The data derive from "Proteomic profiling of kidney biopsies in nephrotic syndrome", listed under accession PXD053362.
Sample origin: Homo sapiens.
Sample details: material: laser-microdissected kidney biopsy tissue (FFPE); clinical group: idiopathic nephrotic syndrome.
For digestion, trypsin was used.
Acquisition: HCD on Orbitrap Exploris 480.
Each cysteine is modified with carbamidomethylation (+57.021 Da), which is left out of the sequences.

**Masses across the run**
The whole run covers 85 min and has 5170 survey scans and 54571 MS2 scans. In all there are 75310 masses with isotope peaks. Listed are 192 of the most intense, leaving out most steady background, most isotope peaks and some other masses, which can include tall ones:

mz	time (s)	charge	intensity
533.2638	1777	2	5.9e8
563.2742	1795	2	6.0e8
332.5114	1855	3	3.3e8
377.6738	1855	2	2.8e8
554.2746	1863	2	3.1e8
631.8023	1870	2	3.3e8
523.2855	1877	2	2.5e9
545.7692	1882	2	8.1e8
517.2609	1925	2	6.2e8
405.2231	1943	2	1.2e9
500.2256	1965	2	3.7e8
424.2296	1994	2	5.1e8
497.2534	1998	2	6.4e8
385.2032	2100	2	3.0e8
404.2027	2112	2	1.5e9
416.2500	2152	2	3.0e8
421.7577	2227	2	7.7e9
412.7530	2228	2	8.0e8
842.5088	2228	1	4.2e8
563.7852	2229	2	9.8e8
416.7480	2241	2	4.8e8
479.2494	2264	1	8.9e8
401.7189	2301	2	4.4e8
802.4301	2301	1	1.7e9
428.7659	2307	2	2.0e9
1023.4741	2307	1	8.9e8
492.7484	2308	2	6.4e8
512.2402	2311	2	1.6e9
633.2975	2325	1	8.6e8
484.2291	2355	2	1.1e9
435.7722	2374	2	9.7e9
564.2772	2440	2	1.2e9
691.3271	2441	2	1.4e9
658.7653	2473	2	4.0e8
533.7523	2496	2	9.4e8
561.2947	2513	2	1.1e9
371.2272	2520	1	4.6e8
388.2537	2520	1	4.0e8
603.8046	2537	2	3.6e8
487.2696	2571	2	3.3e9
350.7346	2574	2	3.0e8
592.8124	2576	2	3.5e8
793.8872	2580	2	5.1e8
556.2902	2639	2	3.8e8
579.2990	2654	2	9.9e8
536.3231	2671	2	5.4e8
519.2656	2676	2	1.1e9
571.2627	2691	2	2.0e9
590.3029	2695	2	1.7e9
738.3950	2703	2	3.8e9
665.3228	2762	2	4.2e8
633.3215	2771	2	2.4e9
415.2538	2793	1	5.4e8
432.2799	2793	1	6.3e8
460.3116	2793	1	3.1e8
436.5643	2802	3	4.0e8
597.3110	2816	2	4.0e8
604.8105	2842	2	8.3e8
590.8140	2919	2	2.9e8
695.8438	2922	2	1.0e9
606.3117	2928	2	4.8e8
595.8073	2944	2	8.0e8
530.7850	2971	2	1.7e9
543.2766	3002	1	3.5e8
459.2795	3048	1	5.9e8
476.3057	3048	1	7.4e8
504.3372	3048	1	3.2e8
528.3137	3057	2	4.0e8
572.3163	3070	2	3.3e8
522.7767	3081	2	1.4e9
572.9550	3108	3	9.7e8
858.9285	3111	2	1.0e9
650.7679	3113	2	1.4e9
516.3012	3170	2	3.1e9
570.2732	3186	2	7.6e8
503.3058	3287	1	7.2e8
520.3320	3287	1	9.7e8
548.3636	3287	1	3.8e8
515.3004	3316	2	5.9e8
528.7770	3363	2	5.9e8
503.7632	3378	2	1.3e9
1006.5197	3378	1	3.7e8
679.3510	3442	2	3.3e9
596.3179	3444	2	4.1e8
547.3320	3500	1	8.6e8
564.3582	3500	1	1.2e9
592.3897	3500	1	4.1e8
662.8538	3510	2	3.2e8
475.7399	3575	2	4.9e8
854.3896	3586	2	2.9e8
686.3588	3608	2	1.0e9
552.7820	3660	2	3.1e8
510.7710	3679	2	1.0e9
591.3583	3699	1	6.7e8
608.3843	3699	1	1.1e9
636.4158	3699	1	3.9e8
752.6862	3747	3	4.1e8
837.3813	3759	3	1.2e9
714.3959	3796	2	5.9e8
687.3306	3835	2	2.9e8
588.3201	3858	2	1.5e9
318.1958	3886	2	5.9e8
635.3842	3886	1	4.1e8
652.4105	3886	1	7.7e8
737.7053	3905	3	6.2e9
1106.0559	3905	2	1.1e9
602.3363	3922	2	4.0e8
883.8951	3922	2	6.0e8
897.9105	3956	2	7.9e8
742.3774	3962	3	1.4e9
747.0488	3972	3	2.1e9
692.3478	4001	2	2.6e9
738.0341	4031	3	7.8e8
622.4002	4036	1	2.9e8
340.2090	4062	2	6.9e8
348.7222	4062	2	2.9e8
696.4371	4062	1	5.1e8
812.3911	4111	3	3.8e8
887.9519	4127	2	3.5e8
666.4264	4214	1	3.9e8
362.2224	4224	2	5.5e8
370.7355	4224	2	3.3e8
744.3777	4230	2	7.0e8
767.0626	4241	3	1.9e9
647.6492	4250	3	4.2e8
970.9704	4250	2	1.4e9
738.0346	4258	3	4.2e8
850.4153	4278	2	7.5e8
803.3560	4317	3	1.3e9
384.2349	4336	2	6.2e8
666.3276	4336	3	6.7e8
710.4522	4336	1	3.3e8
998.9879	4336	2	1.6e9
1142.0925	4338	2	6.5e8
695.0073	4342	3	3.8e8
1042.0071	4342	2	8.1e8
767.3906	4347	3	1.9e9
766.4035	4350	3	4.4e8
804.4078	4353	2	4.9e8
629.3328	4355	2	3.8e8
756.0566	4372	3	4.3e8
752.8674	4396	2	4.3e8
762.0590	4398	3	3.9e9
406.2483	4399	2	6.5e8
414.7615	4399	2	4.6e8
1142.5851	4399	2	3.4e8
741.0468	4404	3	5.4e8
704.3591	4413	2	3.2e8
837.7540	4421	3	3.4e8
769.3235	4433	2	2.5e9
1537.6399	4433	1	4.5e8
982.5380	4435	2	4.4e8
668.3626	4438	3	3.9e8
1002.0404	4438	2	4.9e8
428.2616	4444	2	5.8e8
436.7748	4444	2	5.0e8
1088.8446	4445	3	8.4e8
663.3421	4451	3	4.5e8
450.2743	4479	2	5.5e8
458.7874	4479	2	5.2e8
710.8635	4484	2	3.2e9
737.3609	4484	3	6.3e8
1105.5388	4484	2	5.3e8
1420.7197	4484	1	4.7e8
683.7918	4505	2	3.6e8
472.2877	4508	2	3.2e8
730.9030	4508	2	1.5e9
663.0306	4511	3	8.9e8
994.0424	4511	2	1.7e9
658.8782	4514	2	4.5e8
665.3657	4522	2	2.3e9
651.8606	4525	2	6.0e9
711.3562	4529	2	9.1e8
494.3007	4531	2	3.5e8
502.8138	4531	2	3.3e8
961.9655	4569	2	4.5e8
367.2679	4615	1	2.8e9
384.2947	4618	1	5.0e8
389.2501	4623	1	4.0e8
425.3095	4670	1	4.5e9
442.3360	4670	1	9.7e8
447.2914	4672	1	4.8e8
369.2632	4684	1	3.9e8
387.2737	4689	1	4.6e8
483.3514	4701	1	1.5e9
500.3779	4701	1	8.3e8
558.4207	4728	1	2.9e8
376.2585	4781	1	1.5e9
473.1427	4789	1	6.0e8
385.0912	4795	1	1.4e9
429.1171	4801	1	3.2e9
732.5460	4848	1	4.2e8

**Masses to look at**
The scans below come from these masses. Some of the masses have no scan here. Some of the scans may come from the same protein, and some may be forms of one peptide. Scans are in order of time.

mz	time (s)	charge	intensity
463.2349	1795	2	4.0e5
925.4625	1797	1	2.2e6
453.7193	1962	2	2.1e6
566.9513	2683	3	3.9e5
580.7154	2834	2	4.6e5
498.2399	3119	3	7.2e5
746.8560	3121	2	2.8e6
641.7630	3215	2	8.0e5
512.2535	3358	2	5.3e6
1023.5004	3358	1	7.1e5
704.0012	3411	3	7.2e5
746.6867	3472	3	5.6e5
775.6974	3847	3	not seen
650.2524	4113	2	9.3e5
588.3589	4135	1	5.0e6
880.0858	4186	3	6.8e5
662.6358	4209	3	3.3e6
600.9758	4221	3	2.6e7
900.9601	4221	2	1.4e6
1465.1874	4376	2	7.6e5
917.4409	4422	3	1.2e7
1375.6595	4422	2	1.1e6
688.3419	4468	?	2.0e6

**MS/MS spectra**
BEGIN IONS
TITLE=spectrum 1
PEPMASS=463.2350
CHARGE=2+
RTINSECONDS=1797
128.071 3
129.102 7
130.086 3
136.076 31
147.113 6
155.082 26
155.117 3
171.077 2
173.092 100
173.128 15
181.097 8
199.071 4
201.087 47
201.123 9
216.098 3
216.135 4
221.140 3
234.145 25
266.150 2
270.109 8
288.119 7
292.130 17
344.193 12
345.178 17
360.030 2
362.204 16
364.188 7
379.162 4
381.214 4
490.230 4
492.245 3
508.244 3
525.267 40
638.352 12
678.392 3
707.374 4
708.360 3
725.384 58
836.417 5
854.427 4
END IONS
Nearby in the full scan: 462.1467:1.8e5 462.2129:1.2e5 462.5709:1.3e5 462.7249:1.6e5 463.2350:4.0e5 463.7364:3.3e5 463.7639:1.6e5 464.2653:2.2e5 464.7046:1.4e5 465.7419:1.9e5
Fragment ions: {"147.113": "y1 +K", "234.145": "y2 +S", "362.204": "y3 +Q", "525.267": "y4 +Y", "638.352": "y5 +L", "725.384": "y6 +S", "854.427": "y7 +E", "201.087": "b2 +AE", "288.119": "b3 +S", "129.102": "y1-H2O", "130.086": "y1-NH3", "216.135": "y2-H2O", "344.193": "y3-H2O", "345.178": "y3-NH3", "508.244": "y4-NH3", "707.374": "y6-H2O", "708.360": "y6-NH3", "836.417": "y7-H2O", "270.109": "b3-H2O", "173.092": "a2", "173.128": "int SL-CO", "201.123": "int SL", "216.098": "int QS", "292.130": "int YQ", "364.188": "int SLY", "379.162": "int YQS", "492.245": "int SLYQ", "136.076": "Imm-Y"}
Suggested sequence: AESLYQSK
Confidence in the match: 99%
Next best: n/a

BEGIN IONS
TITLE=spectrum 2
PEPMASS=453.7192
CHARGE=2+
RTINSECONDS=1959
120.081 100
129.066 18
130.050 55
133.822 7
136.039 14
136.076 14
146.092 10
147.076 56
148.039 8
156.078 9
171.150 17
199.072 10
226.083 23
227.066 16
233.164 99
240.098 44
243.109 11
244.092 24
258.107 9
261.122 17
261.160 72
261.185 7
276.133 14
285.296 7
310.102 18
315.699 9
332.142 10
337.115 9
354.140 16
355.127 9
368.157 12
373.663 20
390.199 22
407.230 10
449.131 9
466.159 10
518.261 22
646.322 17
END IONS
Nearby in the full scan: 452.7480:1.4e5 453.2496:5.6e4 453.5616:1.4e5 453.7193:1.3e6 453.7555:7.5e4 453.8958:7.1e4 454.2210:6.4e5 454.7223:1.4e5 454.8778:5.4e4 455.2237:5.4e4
Fragment ions: {"147.076": "y1 +Q", "261.122": "y2 +N", "261.160": "b2 +FL", "390.199": "b3 +E", "518.261": "b4 +Q", "646.322": "b5 +Q", "129.066": "y1-H2O", "130.050": "y1-NH3", "243.109": "y2-H2O", "244.092": "y2-NH3", "233.164": "a2", "240.098": "int EQ-H2O", "258.107": "int EQ", "120.081": "Imm-F"}
Suggested sequence: FLEQQNQ
Confidence in the match: 98%
Next best: n/a

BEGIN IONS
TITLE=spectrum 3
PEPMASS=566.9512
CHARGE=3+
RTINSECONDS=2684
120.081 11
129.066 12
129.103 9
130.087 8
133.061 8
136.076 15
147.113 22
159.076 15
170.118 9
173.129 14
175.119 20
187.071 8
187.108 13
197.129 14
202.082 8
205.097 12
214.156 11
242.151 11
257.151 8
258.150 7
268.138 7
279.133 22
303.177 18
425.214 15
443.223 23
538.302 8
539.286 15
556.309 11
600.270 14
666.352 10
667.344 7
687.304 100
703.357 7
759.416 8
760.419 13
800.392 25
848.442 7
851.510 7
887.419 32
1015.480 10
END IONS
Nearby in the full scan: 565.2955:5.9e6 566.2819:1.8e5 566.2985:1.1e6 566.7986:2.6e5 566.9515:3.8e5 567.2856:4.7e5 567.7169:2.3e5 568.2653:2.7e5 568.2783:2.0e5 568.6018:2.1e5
Fragment ions: {"175.119": "y1 +R", "303.177": "y2 +Q", "600.270": "y5 +D[-18.0106]AE", "687.304": "y6 +S", "800.392": "y7 +I", "887.419": "y8 +S", "1015.480": "y9 +Q", "242.151": "b2 +QI", "443.223": "b4 +SN", "556.309": "b5 +L", "425.214": "b4-H2O", "538.302": "b5-H2O", "539.286": "b5-NH3", "666.352": "b6-H2O", "667.344": "b6-NH3", "214.156": "a2", "202.082": "int SN"}
Suggested sequence: QISNLQQSISD[-18.0106]AEQR
Confidence in the match: 55%
Next best: QISNLQQSISDAE[-18.0106]QR - 30%
Too few site-determining ions to place the modification firmly.

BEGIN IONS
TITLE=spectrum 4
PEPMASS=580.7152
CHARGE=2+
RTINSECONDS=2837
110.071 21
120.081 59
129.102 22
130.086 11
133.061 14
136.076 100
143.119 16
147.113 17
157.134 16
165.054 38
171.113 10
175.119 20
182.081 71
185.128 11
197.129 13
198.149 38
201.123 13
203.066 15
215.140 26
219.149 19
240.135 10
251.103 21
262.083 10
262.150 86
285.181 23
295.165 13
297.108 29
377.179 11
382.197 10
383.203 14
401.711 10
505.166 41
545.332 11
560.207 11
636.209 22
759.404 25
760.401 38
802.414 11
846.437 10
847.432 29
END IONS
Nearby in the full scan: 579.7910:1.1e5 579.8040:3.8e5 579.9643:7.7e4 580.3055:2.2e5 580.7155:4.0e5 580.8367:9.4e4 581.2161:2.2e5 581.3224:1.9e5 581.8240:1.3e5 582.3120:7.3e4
Fragment ions: {"182.081": "y1 +Y", "297.108": "y2 +D", "262.083": "b2 +NM[+15.9949]", "505.166": "b4 +QD", "636.209": "b5 +M", "136.076": "Imm-Y"}
Suggested sequence: NM[+15.9949]QDMVEDY
Confidence in the match: 98%
Next best: n/a

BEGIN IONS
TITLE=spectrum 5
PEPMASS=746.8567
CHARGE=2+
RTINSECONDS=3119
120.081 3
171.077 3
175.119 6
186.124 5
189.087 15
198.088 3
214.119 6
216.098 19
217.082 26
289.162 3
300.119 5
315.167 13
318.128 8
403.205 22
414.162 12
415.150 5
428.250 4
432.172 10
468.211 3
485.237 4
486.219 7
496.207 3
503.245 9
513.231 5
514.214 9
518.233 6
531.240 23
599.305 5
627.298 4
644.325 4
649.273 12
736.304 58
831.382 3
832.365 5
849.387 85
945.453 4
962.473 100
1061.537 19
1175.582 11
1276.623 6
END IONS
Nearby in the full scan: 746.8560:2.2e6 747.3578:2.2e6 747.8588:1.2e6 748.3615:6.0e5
Fragment ions: {"175.119": "y1 +R", "289.162": "y2 +N", "403.205": "y3 +N", "518.233": "y4 +D", "649.273": "y5 +M", "736.304": "y6 +S", "849.387": "y7 +L", "962.473": "y8 +I", "1061.537": "y9 +V", "1175.582": "y10 +N", "1276.623": "y11 +T", "217.082": "b2 +SE", "318.128": "b3 +T", "432.172": "b4 +N", "531.240": "b5 +V", "644.325": "b6 +I", "831.382": "y7-H2O", "832.365": "y7-NH3", "945.453": "y8-NH3", "300.119": "b3-H2O", "414.162": "b4-H2O", "415.150": "b4-NH3", "513.231": "b5-H2O", "514.214": "b5-NH3", "627.298": "b6-NH3", "189.087": "a2", "503.245": "a5", "186.124": "int NV-CO", "198.088": "int TN-H2O", "214.119": "int NV", "216.098": "int TN", "315.167": "int TNV", "428.250": "int TNVI"}
Suggested sequence: SETNVILSMDNNR
Confidence in the match: 99%
Next best: n/a

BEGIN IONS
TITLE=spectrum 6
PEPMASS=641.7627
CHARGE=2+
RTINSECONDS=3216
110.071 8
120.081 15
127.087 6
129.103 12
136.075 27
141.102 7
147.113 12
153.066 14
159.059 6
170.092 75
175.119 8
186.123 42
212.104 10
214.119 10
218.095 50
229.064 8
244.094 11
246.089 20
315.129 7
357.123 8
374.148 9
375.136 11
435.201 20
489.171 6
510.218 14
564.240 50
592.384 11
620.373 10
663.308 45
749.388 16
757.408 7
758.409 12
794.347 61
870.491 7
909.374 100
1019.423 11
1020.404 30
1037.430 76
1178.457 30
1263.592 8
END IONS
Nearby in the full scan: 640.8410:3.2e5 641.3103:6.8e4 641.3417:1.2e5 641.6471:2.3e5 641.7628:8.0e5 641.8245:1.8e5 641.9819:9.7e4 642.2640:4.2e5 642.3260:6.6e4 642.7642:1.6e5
Fragment ions: {"175.119": "y1 +R", "435.201": "y3 +D[-18.0106]Y", "564.240": "y4 +E", "663.308": "y5 +V", "794.347": "y6 +M", "909.374": "y7 +D", "1037.430": "y8 +Q", "246.089": "b2 +NM", "374.148": "b3 +Q", "489.171": "b4 +D", "1019.423": "y8-H2O", "1020.404": "y8-NH3", "510.218": "y8-H2O++", "229.064": "b2-NH3", "357.123": "b3-NH3", "218.095": "a2", "244.094": "int QD", "136.075": "Imm-Y"}
Suggested sequence: NMQDMVED[-18.0106]YR
Confidence in the match: 85%
Next best: n/a

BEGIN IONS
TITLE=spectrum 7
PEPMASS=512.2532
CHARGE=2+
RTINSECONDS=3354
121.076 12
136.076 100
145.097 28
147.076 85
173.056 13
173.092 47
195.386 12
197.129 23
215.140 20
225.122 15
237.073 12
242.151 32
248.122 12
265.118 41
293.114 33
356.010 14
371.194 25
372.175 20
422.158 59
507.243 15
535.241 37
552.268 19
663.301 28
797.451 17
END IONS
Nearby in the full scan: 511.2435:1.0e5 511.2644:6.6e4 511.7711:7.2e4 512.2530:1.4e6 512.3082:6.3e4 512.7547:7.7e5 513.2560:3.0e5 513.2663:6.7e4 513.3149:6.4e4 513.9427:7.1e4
Fragment ions: {"147.076": "y2 +AG", "248.122": "y3 +T", "293.114": "b2 +YE", "422.158": "b3 +E", "535.241": "b4 +L", "663.301": "b5 +Q", "265.118": "a2", "507.243": "a4", "145.097": "int TA-CO", "173.092": "int TA", "197.129": "int IT-H2O", "215.140": "int IT", "242.151": "int LQ", "371.194": "int ELQ", "372.175": "int EEL", "136.076": "Imm-Y"}
Suggested sequence: YEELQITAG
Confidence in the match: 99%
Next best: n/a

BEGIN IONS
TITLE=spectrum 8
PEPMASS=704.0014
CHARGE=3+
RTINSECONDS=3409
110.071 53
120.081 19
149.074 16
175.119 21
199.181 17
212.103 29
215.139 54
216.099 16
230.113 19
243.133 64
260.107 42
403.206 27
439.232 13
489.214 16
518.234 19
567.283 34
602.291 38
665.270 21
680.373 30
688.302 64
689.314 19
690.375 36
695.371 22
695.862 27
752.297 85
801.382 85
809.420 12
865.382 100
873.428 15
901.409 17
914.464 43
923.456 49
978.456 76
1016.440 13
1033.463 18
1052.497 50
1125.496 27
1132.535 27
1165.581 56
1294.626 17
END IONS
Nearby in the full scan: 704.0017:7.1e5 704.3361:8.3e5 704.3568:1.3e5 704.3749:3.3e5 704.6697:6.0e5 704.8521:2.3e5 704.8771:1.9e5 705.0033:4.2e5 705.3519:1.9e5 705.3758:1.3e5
Relative to scan 5, the neutral mass is about 617.28 Da heavier. Recurring here: scan 5's y1, y3 and y4.
Fragment ions: {"175.119": "y1 +R", "403.206": "y3 +NN", "518.234": "y4 +D", "665.270": "y5 +M[+15.9949]", "752.297": "y6 +S", "865.382": "y7 +L", "978.456": "y8 +I", "260.107": "b2 +MQ", "489.214": "b4 +TQ", "602.291": "b5 +I", "1033.463": "b9", "1132.535": "b10 +V", "688.302": "y6-CH4SO", "801.382": "y7-CH4SO", "901.409": "b8-H2O", "1016.440": "b9-NH3"}
Suggested sequence: MQTQISETNVILSM[+15.9949]DNNR
Confidence in the match: 99%
Next best: n/a

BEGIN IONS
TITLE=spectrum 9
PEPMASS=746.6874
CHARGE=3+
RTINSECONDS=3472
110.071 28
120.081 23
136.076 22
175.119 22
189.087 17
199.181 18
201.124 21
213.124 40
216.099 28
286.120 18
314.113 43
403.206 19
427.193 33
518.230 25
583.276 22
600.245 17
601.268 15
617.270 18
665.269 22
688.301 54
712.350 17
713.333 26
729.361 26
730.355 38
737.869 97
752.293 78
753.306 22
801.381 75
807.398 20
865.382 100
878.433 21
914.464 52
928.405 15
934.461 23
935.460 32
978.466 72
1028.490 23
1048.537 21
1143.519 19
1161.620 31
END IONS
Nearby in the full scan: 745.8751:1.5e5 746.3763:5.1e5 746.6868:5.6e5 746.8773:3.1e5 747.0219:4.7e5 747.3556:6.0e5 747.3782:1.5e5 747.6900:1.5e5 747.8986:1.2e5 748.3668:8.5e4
Against scan 8, the neutral mass is about 128.06 Da heavier. Shared peaks include that scan's y1, y3, y4, y5, y6, y7 and y8. Moved by the same mass: scan 8's b4 to 617.270 (b5 here), b5 to 730.355 (b6 here).
Fragment ions: {"175.119": "y1 +R", "403.206": "y3 +NN", "518.230": "y4 +D", "665.269": "y5 +M[+15.9949]", "752.293": "y6 +S", "865.382": "y7 +L", "978.466": "y8 +I", "617.270": "b5", "730.355": "b6 +I", "601.268": "y5-CH4SO", "688.301": "y6-CH4SO", "801.381": "y7-CH4SO", "914.464": "y8-CH4SO", "600.245": "b5-NH3", "712.350": "b6-H2O", "713.333": "b6-NH3"}
Suggested sequence: QMQTQISETNVILSM[+15.9949]DNNR
Confidence in the match: 99%
Next best: n/a

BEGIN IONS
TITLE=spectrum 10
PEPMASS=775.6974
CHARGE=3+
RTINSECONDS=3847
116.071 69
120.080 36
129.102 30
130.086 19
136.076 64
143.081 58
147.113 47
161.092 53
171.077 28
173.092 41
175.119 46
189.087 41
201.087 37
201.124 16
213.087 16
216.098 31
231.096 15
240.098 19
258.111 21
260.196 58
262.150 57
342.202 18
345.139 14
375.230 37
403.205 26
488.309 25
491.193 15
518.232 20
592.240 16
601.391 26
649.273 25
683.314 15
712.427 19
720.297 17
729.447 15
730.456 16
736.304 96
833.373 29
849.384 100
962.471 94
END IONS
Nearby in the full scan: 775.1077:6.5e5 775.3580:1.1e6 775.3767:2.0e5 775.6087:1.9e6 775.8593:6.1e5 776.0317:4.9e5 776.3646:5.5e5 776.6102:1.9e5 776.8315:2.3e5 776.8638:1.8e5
Compared with scan 9, the neutral mass is about 87.03 Da heavier. Recurring here: scan 9's y1, y3 and y4.
Fragment ions: {"175.119": "y1 +R", "403.205": "y3 +NN", "518.232": "y4 +D", "649.273": "y5 +M", "736.304": "y6 +S", "849.384": "y7 +L", "962.471": "y8 +I", "216.098": "b2 +SQ", "491.193": "b4 +M[+15.9949]Q", "592.240": "b5 +T", "720.297": "b6 +Q", "833.373": "b7 +I", "345.139": "int ETN"}
Suggested sequence: SQM[+15.9949]QTQISETNVILSMDNNR
Confidence in the match: 99%
Next best: n/a

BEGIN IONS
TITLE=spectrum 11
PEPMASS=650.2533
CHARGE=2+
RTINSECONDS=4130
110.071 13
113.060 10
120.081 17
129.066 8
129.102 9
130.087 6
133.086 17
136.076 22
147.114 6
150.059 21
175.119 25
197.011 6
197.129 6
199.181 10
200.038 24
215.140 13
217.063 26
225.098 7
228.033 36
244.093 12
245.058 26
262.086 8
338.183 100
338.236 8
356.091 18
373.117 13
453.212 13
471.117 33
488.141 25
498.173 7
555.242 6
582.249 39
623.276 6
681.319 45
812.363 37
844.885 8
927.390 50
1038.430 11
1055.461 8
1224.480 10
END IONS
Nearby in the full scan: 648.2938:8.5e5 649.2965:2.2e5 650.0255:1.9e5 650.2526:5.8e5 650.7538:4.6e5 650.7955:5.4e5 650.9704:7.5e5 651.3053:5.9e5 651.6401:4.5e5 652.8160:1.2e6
Fragment ions: {"175.119": "y1 +R", "338.183": "y2 +Y", "453.212": "y3 +D", "582.249": "y4 +E", "681.319": "y5 +V", "812.363": "y6 +M", "927.390": "y7 +D", "1055.461": "y8 +Q", "245.058": "b2 +N[-17.0265]M[+15.9949]", "373.117": "b3 +Q", "488.141": "b4 +D", "1038.430": "y8-NH3", "228.033": "b2-NH3", "356.091": "b3-NH3", "471.117": "b4-NH3", "217.063": "a2", "244.093": "int QD", "136.076": "Imm-Y"}
Suggested sequence: N[-17.0265]M[+15.9949]QDMVEDYR
Confidence in the match: 70%
Next best: n/a

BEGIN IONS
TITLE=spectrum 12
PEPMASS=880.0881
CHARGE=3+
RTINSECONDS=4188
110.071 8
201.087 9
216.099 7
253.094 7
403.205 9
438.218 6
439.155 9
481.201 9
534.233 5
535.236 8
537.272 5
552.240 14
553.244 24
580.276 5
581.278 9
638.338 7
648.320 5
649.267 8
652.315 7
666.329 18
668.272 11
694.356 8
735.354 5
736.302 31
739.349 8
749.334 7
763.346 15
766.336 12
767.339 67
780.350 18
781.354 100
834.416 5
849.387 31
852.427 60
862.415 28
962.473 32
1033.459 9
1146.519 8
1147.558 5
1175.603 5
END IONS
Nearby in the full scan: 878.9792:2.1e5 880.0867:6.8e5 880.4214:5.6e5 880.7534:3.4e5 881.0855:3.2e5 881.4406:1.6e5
Relative to scan 10, this peptide measures about 313.17 Da heavier. Shared peaks include scan 10's y3, y5, y6, y7 and y8. Shifted by that mass: scan 10's b6 to 1033.459 (b9 here).
Fragment ions: {"403.205": "y3 +NNR", "649.267": "y5 +MD", "736.302": "y6 +S", "849.387": "y7 +L", "962.473": "y8 +I", "201.087": "b2 +AE", "1033.459": "b9"}
Suggested sequence: AELSQM[+15.9949]QTQISETNVILSMDNNR
Confidence in the match: 90%
Next best: n/a

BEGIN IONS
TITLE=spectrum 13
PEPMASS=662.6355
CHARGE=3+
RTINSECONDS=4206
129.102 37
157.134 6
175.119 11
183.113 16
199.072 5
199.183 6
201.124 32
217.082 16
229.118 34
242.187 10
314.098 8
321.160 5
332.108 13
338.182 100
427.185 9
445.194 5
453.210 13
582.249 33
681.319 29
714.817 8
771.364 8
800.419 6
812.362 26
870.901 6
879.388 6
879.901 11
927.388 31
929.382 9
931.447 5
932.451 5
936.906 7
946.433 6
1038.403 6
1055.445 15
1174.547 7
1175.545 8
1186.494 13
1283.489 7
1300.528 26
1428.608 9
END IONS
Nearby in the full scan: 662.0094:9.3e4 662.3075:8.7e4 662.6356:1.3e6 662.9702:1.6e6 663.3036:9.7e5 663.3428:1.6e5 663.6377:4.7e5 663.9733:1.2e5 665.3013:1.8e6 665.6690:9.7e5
Fragment ions: {"175.119": "y1 +R", "338.182": "y2 +Y", "453.210": "y3 +D", "582.249": "y4 +E", "681.319": "y5 +V", "812.362": "y6 +M", "927.388": "y7 +D", "1055.445": "y8 +Q", "1186.494": "y9 +M", "1300.528": "y10 +N", "1428.608": "y11 +K", "714.817": "y11++", "771.364": "y12++ +L", "879.388": "y14++ +SE", "936.906": "y15++ +D", "229.118": "b2 +LD", "445.194": "b4 +SE", "800.419": "b7 +LKN", "931.447": "b8 +M", "1174.547": "b10 +QD", "321.160": "y2-NH3", "1038.403": "y8-NH3", "1283.489": "y10-NH3", "427.185": "b4-H2O", "201.124": "a2", "199.072": "int SE-H2O", "217.082": "int SE", "242.187": "int LK", "314.098": "int DSE-H2O", "332.108": "int DSE", "932.451": "b8 13C", "1175.545": "b10 13C"}
Suggested sequence: LDSELKNMQDMVEDYR
Confidence in the match: 99%
Next best: n/a

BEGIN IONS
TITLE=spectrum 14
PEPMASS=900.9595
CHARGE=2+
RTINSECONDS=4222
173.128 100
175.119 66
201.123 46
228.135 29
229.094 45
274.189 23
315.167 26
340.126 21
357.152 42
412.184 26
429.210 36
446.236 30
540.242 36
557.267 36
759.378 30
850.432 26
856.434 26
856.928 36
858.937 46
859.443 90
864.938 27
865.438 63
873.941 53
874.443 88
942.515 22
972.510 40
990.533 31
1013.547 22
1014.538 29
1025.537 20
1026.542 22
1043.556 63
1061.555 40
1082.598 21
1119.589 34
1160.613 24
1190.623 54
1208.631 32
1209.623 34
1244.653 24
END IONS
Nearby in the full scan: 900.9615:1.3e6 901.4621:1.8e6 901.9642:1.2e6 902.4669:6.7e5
Fragment ions: {"175.119": "y1 +R", "274.189": "y2 +V", "1026.542": "y7", "1244.653": "y9 +FA", "201.123": "b2 +SL", "315.167": "b3 +N", "429.210": "b4 +N", "557.267": "b5 +Q", "412.184": "b4-NH3", "540.242": "b5-NH3", "173.128": "a2", "357.152": "int NNQ"}
Suggested sequence: SLNNQFASFIDK[+162.0528]VR
Confidence in the match: 90%
Next best: n/a

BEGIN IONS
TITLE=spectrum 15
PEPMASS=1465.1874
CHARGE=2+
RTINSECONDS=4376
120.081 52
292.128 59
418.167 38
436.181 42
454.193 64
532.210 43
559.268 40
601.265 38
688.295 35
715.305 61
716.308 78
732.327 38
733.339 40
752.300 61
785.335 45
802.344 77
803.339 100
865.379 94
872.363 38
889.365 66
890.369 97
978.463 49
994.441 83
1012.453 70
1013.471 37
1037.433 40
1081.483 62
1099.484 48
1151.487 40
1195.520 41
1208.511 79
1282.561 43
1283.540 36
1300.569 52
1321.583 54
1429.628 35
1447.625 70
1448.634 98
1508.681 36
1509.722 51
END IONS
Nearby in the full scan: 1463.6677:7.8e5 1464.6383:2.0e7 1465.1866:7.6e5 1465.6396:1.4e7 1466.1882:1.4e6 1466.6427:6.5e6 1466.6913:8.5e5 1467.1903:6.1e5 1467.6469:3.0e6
Relative to scan 9, this peptide measures about 691.32 Da heavier. Recurring here: that scan's y6, y7 and y8.
Fragment ions: {"752.300": "y6", "865.379": "y7 +L", "978.463": "y8 +I", "292.128": "b2 +YQ", "601.265": "y5-CH4SO", "688.295": "y6-CH4SO"}
Suggested sequence: YQAELSQMQTQISETNVILSM[+15.9949]DNNR
Confidence in the match: 60%
Next best: n/a

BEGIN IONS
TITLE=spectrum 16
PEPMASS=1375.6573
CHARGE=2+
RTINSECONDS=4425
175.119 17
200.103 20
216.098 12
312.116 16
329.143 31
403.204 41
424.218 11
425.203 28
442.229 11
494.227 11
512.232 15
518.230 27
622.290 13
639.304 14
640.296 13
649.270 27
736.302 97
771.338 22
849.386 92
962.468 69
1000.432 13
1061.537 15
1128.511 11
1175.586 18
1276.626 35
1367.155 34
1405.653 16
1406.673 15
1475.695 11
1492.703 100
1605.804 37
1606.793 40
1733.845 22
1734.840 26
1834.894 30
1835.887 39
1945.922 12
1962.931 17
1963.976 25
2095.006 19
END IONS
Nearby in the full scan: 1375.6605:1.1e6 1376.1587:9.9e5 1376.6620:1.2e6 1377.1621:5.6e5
Against scan 5, the neutral mass is about 1257.60 Da heavier. The peaks in common include scan 5's y4, y5, y6, y7, y8, y9, y10 and y11.
Fragment ions: {"175.119": "y1 +R", "403.204": "y3 +NN", "518.230": "y4 +D", "649.270": "y5 +M", "736.302": "y6 +S", "849.386": "y7 +L", "962.468": "y8 +I", "1061.537": "y9 +V", "1175.586": "y10 +N", "1276.626": "y11 +T", "1492.703": "y13 +SE", "1733.845": "y15 +QI", "1834.894": "y16 +T", "200.103": "b2 +QA", "329.143": "b3 +E", "442.229": "b4 +L", "1945.922": "y17-NH3", "312.116": "b3-NH3", "424.218": "b4-H2O", "425.203": "b4-NH3", "512.232": "b5-NH3", "639.304": "b6-H2O", "640.296": "b6-NH3", "771.338": "b7-NH3", "1000.432": "b9-NH3", "216.098": "int SQ", "1734.840": "y15 13C", "1835.887": "y16 13C"}
Suggested sequence: QAELSQMQTQISETNVILSMDNNR
Confidence in the match: 99%
Next best: n/a

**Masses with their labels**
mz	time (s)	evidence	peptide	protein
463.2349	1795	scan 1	AESLYQSK	KRT1 (or a close relative), a contaminant
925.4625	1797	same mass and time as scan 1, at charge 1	AESLYQSK	KRT1 (or a close relative), a contaminant
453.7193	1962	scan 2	FLEQQNQ	KRT1 (or a close relative), a contaminant
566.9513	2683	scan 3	QISNLQQSISD[-18.0106]AEQR (site uncertain)	KRT1 (or a close relative), a contaminant
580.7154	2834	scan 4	NM[+15.9949]QDMVEDY	KRT1 (or a close relative), a contaminant
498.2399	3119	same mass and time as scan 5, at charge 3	SETNVILSMDNNR	KRT1 (or a close relative), a contaminant
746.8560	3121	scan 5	SETNVILSMDNNR	KRT1 (or a close relative), a contaminant
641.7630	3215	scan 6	NMQDMVED[-18.0106]YR	KRT1 (or a close relative), a contaminant
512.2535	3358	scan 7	YEELQITAG	KRT1 (or a close relative), a contaminant
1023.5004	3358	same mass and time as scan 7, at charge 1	YEELQITAG	KRT1 (or a close relative), a contaminant
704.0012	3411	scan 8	MQTQISETNVILSM[+15.9949]DNNR	KRT1 (or a close relative), a contaminant
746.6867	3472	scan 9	QMQTQISETNVILSM[+15.9949]DNNR	KRT1 (or a close relative), a contaminant
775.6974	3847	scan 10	SQM[+15.9949]QTQISETNVILSMDNNR	KRT1 (or a close relative), a contaminant
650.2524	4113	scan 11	N[-17.0265]M[+15.9949]QDMVEDYR (uncertain)	KRT1 (or a close relative), a contaminant, if the peptide is right
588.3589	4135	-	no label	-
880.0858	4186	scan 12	AELSQM[+15.9949]QTQISETNVILSMDNNR	KRT1 (or a close relative), a contaminant
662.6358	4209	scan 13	LDSELKNMQDMVEDYR	KRT1 (or a close relative), a contaminant
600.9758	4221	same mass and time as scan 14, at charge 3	SLNNQFASFIDK[+162.0528]VR	KRT1 (or a close relative), a contaminant
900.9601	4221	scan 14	SLNNQFASFIDK[+162.0528]VR	KRT1 (or a close relative), a contaminant
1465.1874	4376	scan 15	YQAELSQMQTQISETNVILSM[+15.9949]DNNR (uncertain)	KRT1 (or a close relative), a contaminant, if the peptide is right
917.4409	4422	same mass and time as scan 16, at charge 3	QAELSQMQTQISETNVILSMDNNR	KRT1 (or a close relative), a contaminant
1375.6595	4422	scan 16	QAELSQMQTQISETNVILSMDNNR	KRT1 (or a close relative), a contaminant
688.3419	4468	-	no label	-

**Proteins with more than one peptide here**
- Scans 1, 2, 3, 4, 5, 6, 7, 8, 9, 10, 12, 13, 14 and 16: 14 peptides of Keratin, type II cytoskeletal 1 (KRT1, P04264), a common contaminant. These scans cover residues 186-206, 252-267, 320-343, 369-385 and 418-432 of its 644 residues. 2 of the peptides could also come from a close relative. Scans 11 and 15 may belong here too.